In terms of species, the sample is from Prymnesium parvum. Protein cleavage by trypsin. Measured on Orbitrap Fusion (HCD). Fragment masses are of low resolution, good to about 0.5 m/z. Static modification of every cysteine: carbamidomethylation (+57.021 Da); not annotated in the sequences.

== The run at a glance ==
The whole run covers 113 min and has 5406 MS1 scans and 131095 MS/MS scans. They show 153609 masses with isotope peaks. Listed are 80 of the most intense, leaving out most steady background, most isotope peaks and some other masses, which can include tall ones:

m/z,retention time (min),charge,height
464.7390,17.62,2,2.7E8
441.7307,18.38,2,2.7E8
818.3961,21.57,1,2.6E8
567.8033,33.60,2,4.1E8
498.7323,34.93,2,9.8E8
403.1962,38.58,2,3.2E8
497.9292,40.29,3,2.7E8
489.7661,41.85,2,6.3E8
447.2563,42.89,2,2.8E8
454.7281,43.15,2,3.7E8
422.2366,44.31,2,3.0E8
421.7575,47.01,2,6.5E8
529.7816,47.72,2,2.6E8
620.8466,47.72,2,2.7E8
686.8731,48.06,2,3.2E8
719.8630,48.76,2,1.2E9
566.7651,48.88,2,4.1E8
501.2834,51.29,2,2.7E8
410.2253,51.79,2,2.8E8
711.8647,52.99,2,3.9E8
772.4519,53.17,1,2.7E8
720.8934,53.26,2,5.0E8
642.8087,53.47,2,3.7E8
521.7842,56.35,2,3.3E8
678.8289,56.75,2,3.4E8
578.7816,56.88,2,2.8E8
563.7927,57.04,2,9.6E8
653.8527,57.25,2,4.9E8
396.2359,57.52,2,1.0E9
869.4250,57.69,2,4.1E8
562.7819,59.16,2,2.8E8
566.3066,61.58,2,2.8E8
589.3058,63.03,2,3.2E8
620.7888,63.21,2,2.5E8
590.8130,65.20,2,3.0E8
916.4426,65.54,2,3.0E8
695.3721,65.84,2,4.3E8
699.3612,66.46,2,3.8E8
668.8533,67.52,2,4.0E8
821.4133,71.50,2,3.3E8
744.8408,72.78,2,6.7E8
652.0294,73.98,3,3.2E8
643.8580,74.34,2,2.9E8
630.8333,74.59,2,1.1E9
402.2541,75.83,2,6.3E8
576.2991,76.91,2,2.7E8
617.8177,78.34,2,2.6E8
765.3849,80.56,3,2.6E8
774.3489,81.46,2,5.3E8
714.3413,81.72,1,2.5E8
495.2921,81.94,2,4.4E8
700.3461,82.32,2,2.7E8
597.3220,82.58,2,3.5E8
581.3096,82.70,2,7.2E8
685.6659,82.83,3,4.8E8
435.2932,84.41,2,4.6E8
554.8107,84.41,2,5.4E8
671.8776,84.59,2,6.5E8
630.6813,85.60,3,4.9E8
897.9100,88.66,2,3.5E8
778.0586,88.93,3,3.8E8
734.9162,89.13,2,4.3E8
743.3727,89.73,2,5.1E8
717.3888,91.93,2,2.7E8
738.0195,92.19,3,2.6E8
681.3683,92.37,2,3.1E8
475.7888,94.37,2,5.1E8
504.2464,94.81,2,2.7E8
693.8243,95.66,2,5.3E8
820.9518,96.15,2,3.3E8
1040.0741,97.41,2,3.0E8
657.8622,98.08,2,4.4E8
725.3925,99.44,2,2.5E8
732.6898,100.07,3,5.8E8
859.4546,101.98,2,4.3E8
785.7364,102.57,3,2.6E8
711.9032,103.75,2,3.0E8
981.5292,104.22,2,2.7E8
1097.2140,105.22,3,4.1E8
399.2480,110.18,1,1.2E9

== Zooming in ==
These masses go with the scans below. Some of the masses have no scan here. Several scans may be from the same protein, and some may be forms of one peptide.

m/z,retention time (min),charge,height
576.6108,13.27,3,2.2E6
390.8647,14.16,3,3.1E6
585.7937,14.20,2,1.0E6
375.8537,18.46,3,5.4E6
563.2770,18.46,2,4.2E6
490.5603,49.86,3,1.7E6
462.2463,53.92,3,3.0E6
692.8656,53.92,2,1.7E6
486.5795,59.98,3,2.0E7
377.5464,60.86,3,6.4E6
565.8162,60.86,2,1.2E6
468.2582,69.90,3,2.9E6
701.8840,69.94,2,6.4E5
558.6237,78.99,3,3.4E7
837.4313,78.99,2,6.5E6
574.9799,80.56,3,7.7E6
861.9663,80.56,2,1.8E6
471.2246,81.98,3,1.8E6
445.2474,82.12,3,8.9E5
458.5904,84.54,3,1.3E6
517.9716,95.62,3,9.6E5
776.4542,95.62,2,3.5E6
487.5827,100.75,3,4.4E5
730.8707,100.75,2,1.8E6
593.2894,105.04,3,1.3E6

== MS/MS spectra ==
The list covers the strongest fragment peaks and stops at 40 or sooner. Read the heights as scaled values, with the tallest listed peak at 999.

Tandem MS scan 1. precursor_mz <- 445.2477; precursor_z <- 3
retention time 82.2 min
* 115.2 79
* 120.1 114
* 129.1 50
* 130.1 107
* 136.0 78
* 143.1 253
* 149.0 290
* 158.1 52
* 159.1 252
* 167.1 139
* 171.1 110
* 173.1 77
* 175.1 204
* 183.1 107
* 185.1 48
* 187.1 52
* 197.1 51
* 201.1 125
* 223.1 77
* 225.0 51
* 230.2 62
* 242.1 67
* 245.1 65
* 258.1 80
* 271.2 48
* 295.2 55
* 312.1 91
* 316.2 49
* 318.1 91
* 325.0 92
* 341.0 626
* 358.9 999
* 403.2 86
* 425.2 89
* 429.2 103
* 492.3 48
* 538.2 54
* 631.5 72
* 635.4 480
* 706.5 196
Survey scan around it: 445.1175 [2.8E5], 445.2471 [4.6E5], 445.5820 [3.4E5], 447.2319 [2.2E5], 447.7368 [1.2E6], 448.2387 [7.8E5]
Peak assignments:
m/z 175.1: y1
m/z 312.1: y2
m/z 425.2: y3
m/z 635.4: y5
m/z 706.5: y6
m/z 143.1: b2
m/z 242.1: b3
m/z 158.1: y1-NH3
m/z 358.9: y9-H2O^3+
m/z 115.2: a2
m/z 341.0: b7-H2O^2+ or y8^3+
m/z 159.1: W immonium
Suggested sequence: AAVAEWAPLLHR
Assignment confidence: 99%

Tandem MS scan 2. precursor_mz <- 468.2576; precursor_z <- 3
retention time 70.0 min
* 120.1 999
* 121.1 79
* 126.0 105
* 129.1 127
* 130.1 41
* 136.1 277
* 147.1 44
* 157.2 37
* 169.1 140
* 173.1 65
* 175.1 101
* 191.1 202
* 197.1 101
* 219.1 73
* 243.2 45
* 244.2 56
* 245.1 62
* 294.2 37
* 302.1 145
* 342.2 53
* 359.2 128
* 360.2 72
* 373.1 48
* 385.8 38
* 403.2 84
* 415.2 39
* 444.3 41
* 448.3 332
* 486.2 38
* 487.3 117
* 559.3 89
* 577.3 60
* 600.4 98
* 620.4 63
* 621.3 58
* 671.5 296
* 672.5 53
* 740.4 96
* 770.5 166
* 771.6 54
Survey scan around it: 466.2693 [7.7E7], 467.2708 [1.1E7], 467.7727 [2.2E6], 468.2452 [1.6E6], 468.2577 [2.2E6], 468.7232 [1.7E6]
Peak assignments:
m/z 175.1: y1
m/z 359.2: y3
m/z 487.3: y4
m/z 600.4: y5
m/z 671.5: y6
m/z 770.5: y7
m/z 385.8: y7^2+
m/z 219.1: b2
m/z 157.2: y1-H2O
m/z 245.1: y2-NH3
m/z 342.2: y3-NH3
m/z 373.1: b4-H2O
m/z 191.1: a2
m/z 120.1: F immonium
m/z 672.5: y6 M+1
m/z 771.6: y7 M+1
Suggested sequence: FAGDELVALKPSR
Assignment confidence: 99%

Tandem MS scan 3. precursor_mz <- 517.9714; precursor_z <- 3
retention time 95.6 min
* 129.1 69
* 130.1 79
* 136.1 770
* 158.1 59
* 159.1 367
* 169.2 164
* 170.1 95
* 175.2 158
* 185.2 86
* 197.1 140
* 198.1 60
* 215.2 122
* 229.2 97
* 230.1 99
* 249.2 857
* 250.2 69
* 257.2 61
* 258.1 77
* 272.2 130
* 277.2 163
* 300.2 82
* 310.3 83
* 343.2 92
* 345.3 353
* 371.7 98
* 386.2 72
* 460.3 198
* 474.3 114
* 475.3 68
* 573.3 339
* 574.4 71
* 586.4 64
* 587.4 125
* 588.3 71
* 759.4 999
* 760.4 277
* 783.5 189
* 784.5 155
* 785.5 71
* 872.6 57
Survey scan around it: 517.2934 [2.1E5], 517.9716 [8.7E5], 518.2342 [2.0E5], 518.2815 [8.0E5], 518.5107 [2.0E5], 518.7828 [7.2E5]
Peak assignments:
m/z 474.3: y4
m/z 587.4: y5
m/z 783.5: y7
m/z 129.1: y1-H2O
m/z 130.1: y1-NH3
m/z 257.2: y2-H2O
m/z 258.1: y2-NH3
m/z 386.2: y3-NH3
m/z 215.2: a2
Suggested sequence: ELITQLAPVLAQQK
Assignment confidence: 90%

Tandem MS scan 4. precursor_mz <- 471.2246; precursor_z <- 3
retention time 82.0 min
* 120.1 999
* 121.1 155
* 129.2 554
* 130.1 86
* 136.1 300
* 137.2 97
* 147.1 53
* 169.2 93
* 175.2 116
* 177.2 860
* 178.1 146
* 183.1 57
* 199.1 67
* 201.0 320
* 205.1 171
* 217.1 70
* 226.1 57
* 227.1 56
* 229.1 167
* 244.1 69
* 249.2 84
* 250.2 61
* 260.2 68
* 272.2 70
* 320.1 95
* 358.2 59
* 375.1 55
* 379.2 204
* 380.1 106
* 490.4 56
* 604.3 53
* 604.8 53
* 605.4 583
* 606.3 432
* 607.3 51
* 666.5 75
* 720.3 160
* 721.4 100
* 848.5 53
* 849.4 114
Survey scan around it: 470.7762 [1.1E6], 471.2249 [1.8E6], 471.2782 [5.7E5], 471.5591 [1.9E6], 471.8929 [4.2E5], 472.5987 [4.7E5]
Peak assignments:
m/z 175.2: y1
m/z 379.2: y3
m/z 605.4: y5
m/z 720.3: y6
m/z 848.5: y7
m/z 604.3: y10^2+
m/z 205.1: b2
m/z 320.1: b3
m/z 177.2: a2
m/z 120.1: F immonium
Suggested sequence: GFDLMKDPEGFR
Assignment confidence: 99%

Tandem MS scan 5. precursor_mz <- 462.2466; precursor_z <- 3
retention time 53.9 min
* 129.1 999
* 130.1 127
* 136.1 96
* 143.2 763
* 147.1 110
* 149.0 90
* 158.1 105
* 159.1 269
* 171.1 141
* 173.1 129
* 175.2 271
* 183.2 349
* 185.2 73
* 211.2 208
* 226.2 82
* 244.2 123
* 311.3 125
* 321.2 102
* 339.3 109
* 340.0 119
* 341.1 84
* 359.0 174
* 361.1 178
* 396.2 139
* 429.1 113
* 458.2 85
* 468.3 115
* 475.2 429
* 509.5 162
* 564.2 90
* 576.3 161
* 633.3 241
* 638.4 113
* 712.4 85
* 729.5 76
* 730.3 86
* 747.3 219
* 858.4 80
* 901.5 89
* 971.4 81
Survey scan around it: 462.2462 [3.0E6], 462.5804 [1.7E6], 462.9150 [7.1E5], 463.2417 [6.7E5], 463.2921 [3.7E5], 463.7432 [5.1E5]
Peak assignments:
m/z 175.2: y1
m/z 361.1: y2
m/z 475.2: y3
m/z 576.3: y4
m/z 633.3: y5
m/z 747.3: y6
m/z 171.1: b2
m/z 396.2: b4
m/z 509.5: b5
m/z 638.4: b6
m/z 158.1: y1-NH3
m/z 458.2: y3-NH3
m/z 729.5: y6-H2O
m/z 730.3: y6-NH3
m/z 858.4: y7-H2O
m/z 143.2: a2
m/z 159.1: W immonium
Suggested sequence: GLKPLENGTNWR
Assignment confidence: 99%

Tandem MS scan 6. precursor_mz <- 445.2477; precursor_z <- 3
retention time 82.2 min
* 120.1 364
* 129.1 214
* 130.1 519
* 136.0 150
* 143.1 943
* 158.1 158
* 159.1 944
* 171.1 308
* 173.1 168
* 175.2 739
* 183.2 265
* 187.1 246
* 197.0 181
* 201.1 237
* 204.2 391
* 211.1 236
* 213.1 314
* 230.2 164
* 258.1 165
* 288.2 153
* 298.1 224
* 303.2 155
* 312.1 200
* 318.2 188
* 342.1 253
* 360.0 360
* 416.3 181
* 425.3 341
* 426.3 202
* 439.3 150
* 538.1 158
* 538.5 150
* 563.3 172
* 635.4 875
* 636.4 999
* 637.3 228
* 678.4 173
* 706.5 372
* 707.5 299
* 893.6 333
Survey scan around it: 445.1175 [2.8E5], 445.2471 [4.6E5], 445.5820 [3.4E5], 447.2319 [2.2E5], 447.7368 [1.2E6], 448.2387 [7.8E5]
Same precursor as scan 1 and at about the same time. Shared peaks include that scan's b2, y1, y2, y3, y5 and y6.
Peak assignments:
m/z 175.2: y1
m/z 312.1: y2
m/z 425.3: y3
m/z 538.5: y4
m/z 635.4: y5
m/z 318.2: y5^2+
m/z 706.5: y6
m/z 143.1: b2
m/z 158.1: y1-NH3
m/z 439.3: precursor-H2O^3+
m/z 159.1: W immonium
Suggested sequence: AAVAEWAPLLHR
Assignment confidence: 99%

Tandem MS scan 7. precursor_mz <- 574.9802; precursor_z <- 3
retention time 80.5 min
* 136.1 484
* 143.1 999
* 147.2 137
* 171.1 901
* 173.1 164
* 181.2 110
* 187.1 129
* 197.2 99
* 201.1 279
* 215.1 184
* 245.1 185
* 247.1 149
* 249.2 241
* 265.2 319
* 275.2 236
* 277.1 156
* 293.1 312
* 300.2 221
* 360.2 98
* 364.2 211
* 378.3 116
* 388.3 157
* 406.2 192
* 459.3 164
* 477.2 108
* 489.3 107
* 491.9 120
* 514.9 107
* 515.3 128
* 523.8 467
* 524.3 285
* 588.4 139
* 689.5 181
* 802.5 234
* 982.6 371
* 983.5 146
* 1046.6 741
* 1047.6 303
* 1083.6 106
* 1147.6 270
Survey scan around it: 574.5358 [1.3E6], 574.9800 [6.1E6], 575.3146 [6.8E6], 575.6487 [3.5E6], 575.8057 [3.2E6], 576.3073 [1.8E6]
Peak assignments:
m/z 147.2: y1
m/z 275.2: y2
m/z 388.3: y3
m/z 459.3: y4
m/z 588.4: y5
m/z 689.5: y6
m/z 802.5: y7
m/z 1046.6: y9
m/z 523.8: y9^2+
m/z 1147.6: y10
m/z 171.1: b2
m/z 300.2: b3
m/z 514.9: y9-H2O^2+
m/z 143.1: a2
m/z 136.1: Y immonium
m/z 1047.6: y9 M+1
Suggested sequence: VAEYLTPM[Oxidation]LTEALKK
Assignment confidence: 99%

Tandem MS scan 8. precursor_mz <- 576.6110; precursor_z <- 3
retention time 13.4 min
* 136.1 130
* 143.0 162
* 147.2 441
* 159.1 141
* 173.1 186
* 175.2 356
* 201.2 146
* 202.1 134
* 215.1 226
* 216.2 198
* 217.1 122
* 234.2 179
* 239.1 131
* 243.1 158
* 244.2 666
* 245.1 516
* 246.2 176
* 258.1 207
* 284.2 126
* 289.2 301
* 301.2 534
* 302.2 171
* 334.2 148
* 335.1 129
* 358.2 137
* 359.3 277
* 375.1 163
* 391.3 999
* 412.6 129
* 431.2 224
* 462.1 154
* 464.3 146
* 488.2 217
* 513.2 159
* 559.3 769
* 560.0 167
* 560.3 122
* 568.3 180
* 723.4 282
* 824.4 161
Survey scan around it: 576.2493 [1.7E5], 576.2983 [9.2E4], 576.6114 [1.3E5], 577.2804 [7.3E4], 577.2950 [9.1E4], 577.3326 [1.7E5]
Peak assignments: no ion series assigned
Suggested sequence: no confident match

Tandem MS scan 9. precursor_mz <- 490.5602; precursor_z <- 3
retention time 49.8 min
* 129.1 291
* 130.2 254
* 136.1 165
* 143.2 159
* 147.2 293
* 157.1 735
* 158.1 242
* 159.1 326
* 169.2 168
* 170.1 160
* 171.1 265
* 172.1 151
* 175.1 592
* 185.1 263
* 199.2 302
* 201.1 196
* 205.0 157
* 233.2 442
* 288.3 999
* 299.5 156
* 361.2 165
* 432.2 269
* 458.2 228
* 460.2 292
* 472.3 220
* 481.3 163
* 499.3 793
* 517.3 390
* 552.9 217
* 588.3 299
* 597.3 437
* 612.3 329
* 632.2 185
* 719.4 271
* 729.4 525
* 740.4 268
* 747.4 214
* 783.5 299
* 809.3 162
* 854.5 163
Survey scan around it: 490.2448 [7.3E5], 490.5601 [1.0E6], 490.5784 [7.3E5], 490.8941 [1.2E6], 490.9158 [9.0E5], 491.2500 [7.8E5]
Peak assignments:
m/z 175.1: y1
m/z 288.3: y2
m/z 460.2: y4
m/z 597.3: y5
m/z 783.5: y6
m/z 185.1: b2
m/z 157.1: a2 or y1-H2O
m/z 159.1: W immonium
Suggested sequence: LADGSNEWHGDLR
Assignment confidence: 99%

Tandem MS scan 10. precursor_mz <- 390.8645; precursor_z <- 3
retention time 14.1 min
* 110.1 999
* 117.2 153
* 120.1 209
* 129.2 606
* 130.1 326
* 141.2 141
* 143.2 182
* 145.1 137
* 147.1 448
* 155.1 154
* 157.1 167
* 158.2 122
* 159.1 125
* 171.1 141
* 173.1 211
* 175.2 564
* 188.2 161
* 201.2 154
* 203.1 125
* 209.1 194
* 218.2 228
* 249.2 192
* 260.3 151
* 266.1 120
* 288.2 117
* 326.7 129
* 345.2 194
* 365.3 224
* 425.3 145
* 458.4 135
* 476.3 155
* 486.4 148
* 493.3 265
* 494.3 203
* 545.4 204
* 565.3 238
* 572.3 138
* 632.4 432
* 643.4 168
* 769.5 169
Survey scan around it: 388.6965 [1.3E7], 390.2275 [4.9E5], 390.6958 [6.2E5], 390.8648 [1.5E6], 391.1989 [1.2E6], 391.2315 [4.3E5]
Peak assignments:
m/z 175.2: y1
m/z 345.2: y3
m/z 173.1: y3^2+
m/z 458.4: y4
m/z 545.4: y5
m/z 632.4: y6
m/z 769.5: y7
m/z 145.1: b2
m/z 157.1: y1-H2O
m/z 117.2: a2
m/z 110.1: H immonium
Suggested sequence: SGEQHSSLAVR
Assignment confidence: 99%

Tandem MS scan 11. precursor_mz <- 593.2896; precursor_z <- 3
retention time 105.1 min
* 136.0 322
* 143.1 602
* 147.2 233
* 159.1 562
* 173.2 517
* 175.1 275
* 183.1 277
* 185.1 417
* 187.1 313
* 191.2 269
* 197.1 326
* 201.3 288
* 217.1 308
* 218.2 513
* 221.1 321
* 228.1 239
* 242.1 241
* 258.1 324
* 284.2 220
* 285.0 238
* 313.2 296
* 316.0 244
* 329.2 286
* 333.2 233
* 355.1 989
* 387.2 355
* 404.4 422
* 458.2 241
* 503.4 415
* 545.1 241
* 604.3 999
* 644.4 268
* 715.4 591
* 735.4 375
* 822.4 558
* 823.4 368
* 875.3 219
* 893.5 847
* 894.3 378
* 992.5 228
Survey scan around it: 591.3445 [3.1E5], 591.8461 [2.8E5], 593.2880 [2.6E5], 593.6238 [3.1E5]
Peak assignments:
m/z 147.2: y1
m/z 218.2: y2
m/z 333.2: y3
m/z 404.4: y4
m/z 503.4: y5
m/z 604.3: y6
m/z 735.4: y7
m/z 822.4: y8
m/z 893.5: y9
m/z 992.5: y10
m/z 143.1: b2
m/z 242.1: b3
m/z 329.2: b4
m/z 458.2: b5
m/z 715.4: b8
m/z 823.4: y8 M+1
m/z 894.3: y9 M+1
Suggested sequence: AAVSEAADAVASMTVADAK
Assignment confidence: 99%

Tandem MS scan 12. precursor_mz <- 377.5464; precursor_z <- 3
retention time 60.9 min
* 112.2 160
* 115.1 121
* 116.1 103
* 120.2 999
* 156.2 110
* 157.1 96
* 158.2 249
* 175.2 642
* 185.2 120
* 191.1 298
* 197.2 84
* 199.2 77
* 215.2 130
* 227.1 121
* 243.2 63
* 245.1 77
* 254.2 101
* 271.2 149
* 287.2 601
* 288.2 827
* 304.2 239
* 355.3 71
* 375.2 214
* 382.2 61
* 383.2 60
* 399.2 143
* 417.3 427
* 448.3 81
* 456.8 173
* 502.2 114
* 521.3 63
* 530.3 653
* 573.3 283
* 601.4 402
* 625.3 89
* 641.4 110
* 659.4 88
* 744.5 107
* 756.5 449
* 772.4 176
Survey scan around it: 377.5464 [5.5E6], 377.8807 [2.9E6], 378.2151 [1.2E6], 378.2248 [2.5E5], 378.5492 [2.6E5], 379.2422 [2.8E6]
Peak assignments:
m/z 175.2: y1
m/z 288.2: y2
m/z 417.3: y3
m/z 659.4: y5
m/z 756.5: y6
m/z 456.8: y7^2+
m/z 375.2: b3
m/z 601.4: b5
m/z 158.2: y1-NH3
m/z 271.2: y2-NH3
m/z 399.2: y3-H2O
m/z 641.4: y5-H2O
m/z 521.3: y8-H2O^2+
m/z 191.1: a2
m/z 530.3: y8^2+ or y4
m/z 120.2: F immonium
Suggested sequence: AFRPEIELR
Assignment confidence: 99%

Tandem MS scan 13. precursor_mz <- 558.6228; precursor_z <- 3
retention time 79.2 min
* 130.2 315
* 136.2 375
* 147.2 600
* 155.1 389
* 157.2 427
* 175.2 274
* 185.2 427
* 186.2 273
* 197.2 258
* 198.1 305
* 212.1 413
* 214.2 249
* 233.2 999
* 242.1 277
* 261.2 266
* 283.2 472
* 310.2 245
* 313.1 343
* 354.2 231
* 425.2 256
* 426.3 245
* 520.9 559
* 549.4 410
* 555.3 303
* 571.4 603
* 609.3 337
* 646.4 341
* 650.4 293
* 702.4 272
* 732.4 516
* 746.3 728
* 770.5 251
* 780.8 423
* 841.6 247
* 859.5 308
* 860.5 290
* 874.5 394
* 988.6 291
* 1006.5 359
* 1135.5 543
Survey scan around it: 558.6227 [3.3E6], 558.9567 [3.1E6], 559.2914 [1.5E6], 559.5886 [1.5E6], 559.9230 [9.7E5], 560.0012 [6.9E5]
Peak assignments:
m/z 147.2: y1
m/z 310.2: y2
m/z 609.3: y5
m/z 746.3: y6
m/z 859.5: y7
m/z 1006.5: y8
m/z 1135.5: y9
m/z 732.4: y13^2+
m/z 780.8: y14^2+
m/z 520.9: y14^3+
m/z 650.4: b7-H2O
m/z 136.2: Y immonium
Suggested sequence: IPGSAIEFIHNNAYK
Assignment confidence: 99%

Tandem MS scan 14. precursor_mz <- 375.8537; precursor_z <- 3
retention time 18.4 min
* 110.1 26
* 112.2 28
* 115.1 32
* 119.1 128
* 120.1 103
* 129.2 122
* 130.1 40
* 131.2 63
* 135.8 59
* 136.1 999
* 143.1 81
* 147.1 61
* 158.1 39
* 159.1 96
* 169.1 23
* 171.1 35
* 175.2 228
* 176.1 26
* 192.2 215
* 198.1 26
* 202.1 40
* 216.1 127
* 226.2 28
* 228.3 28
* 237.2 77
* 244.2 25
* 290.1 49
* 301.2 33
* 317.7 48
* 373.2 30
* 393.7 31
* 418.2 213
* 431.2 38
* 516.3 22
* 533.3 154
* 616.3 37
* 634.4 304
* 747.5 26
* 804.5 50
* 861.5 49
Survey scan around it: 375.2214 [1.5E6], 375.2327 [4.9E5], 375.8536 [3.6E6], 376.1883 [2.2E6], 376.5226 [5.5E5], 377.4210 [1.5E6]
Peak assignments:
m/z 175.2: y1
m/z 290.1: y2
m/z 418.2: y3
m/z 533.3: y4
m/z 634.4: y5
m/z 317.7: y5^2+
m/z 747.5: y6
m/z 804.5: y7
m/z 861.5: y8
m/z 431.2: y8^2+
m/z 158.1: y1-NH3
m/z 516.3: y4-NH3
m/z 616.3: y5-H2O
m/z 393.7: y7-H2O^2+
m/z 237.2: a2
m/z 136.1: Y immonium
Suggested sequence: YTGGLTDKDR
Assignment confidence: 99%

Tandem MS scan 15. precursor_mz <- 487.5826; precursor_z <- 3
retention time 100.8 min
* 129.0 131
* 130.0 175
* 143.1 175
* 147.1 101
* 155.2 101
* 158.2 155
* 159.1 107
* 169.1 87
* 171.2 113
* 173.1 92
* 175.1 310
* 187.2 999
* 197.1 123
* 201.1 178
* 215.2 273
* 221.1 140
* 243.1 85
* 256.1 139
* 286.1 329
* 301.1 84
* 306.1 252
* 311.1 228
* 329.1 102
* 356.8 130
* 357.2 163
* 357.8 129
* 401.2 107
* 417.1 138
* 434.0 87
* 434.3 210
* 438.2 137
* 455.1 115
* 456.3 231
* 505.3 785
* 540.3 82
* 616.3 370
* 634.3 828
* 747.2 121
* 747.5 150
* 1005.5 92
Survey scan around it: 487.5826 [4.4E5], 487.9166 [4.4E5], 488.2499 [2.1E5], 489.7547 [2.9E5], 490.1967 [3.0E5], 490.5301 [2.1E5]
Peak assignments:
m/z 175.1: y1
m/z 306.1: y2
m/z 434.3: y3
m/z 505.3: y4
m/z 634.3: y5
m/z 747.5: y6
m/z 1005.5: y8
m/z 215.2: b2
m/z 286.1: b3
m/z 357.2: b4
m/z 456.3: b5
m/z 158.2: y1-NH3
m/z 616.3: y5-H2O
m/z 197.1: b2-H2O
m/z 187.2: a2
Suggested sequence: TLAAVEELEAQMR
Assignment confidence: 99%

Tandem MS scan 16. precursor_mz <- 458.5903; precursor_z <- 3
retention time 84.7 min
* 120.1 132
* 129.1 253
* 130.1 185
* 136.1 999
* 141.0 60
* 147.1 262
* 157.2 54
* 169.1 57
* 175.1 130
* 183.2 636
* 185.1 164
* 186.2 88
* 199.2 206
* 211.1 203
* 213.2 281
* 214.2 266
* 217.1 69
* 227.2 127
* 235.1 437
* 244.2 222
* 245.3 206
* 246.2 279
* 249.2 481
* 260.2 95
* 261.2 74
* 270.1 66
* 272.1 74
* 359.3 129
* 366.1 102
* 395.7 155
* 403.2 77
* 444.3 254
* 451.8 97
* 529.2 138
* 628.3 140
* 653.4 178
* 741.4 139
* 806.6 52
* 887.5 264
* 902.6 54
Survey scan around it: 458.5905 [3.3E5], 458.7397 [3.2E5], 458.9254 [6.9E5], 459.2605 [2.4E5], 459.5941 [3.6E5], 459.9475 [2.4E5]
Peak assignments:
m/z 147.1: y1
m/z 260.2: y2
m/z 359.3: y3
m/z 653.4: y5
m/z 395.7: y6^2+
m/z 887.5: y7
m/z 444.3: y7^2+
m/z 129.1: y1-H2O
m/z 249.2: a2
m/z 136.1: Y immonium
Suggested sequence: IYPLPHMYVLK
Assignment confidence: 99%

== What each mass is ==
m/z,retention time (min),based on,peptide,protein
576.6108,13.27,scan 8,not assigned,-
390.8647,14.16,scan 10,SGEQHSSLAVR,Calmodulin (A0AB34IZV6)
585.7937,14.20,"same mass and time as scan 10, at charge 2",SGEQHSSLAVR,Calmodulin (A0AB34IZV6)
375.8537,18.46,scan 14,YTGGLTDKDR,"NADH dehydrogenase [ubiquinone] flavoprotein 1, mitochondrial (A0AB34IT19)"
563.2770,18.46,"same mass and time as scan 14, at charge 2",YTGGLTDKDR,"NADH dehydrogenase [ubiquinone] flavoprotein 1, mitochondrial (A0AB34IT19)"
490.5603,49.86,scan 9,LADGSNEWHGDLR,GCK domain-containing protein (A0AB34IBZ2)
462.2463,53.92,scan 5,GLKPLENGTNWR,Uncharacterized protein (A0AB34JU10)
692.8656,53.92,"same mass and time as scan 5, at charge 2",GLKPLENGTNWR,Uncharacterized protein (A0AB34JU10)
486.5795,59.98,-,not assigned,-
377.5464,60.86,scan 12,AFRPEIELR,"NADH dehydrogenase [ubiquinone] flavoprotein 1, mitochondrial (A0AB34IT19)"
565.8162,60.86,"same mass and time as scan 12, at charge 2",AFRPEIELR,"NADH dehydrogenase [ubiquinone] flavoprotein 1, mitochondrial (A0AB34IT19)"
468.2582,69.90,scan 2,FAGDELVALKPSR,tRNA-binding domain-containing protein (A0AB34IMX3)
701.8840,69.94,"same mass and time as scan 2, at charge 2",FAGDELVALKPSR,tRNA-binding domain-containing protein (A0AB34IMX3)
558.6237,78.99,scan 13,IPGSAIEFIHNNAYK,Gfo/Idh/MocA-like oxidoreductase N-terminal domain-containing protein (A0AB34IR29)
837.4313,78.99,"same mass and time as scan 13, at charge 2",IPGSAIEFIHNNAYK,Gfo/Idh/MocA-like oxidoreductase N-terminal domain-containing protein (A0AB34IR29)
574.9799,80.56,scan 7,VAEYLTPM[Oxidation]LTEALKK,Gfo/Idh/MocA-like oxidoreductase N-terminal domain-containing protein (A0AB34IR29)
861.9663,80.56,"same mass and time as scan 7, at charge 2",VAEYLTPM[Oxidation]LTEALKK,Gfo/Idh/MocA-like oxidoreductase N-terminal domain-containing protein (A0AB34IR29)
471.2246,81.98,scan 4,GFDLMKDPEGFR,TauD/TfdA-like domain-containing protein (A0AB34JVA2)
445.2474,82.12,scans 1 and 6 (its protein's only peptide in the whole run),AAVAEWAPLLHR,WD repeat-containing protein 75 second beta-propeller domain-containing protein (A0AB34K7Y9) (rests on one peptide)
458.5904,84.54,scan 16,IYPLPHMYVLK,"Succinate dehydrogenase [ubiquinone] iron-sulfur subunit, mitochondrial (A0AB34JW22)"
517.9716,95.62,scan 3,ELITQLAPVLAQQK,Uncharacterized protein (A0AB34JU10)
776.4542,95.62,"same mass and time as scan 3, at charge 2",ELITQLAPVLAQQK,Uncharacterized protein (A0AB34JU10)
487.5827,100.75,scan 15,TLAAVEELEAQMR,tRNA-binding domain-containing protein (A0AB34IMX3)
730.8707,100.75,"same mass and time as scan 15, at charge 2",TLAAVEELEAQMR,tRNA-binding domain-containing protein (A0AB34IMX3)
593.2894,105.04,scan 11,AAVSEAADAVASMTVADAK,RRM domain-containing protein (A0AB34IIF3)

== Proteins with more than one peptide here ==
- Scans 2 and 15: 2 peptides of tRNA-binding domain-containing protein (AB1Y20_011333, A0AB34IMX3). These scans cover residues 109-121 and 147-159 of its 433 residues.
- Scans 3 and 5: 2 peptides of Uncharacterized protein (AB1Y20_020563, A0AB34JU10). These scans cover residues 189-200 and 222-235 of its 278 residues.
- Scans 7 and 13: 2 peptides of Gfo/Idh/MocA-like oxidoreductase N-terminal domain-containing protein (AB1Y20_012097, A0AB34IR29). These scans cover residues 223-237 and 411-425 of its 425 residues.
- Scans 12 and 14: 2 peptides of NADH dehydrogenase [ubiquinone] flavoprotein 1, mitochondrial (AB1Y20_008439, A0AB34IT19). These scans cover residues 29-38 and 439-447 of its 458 residues.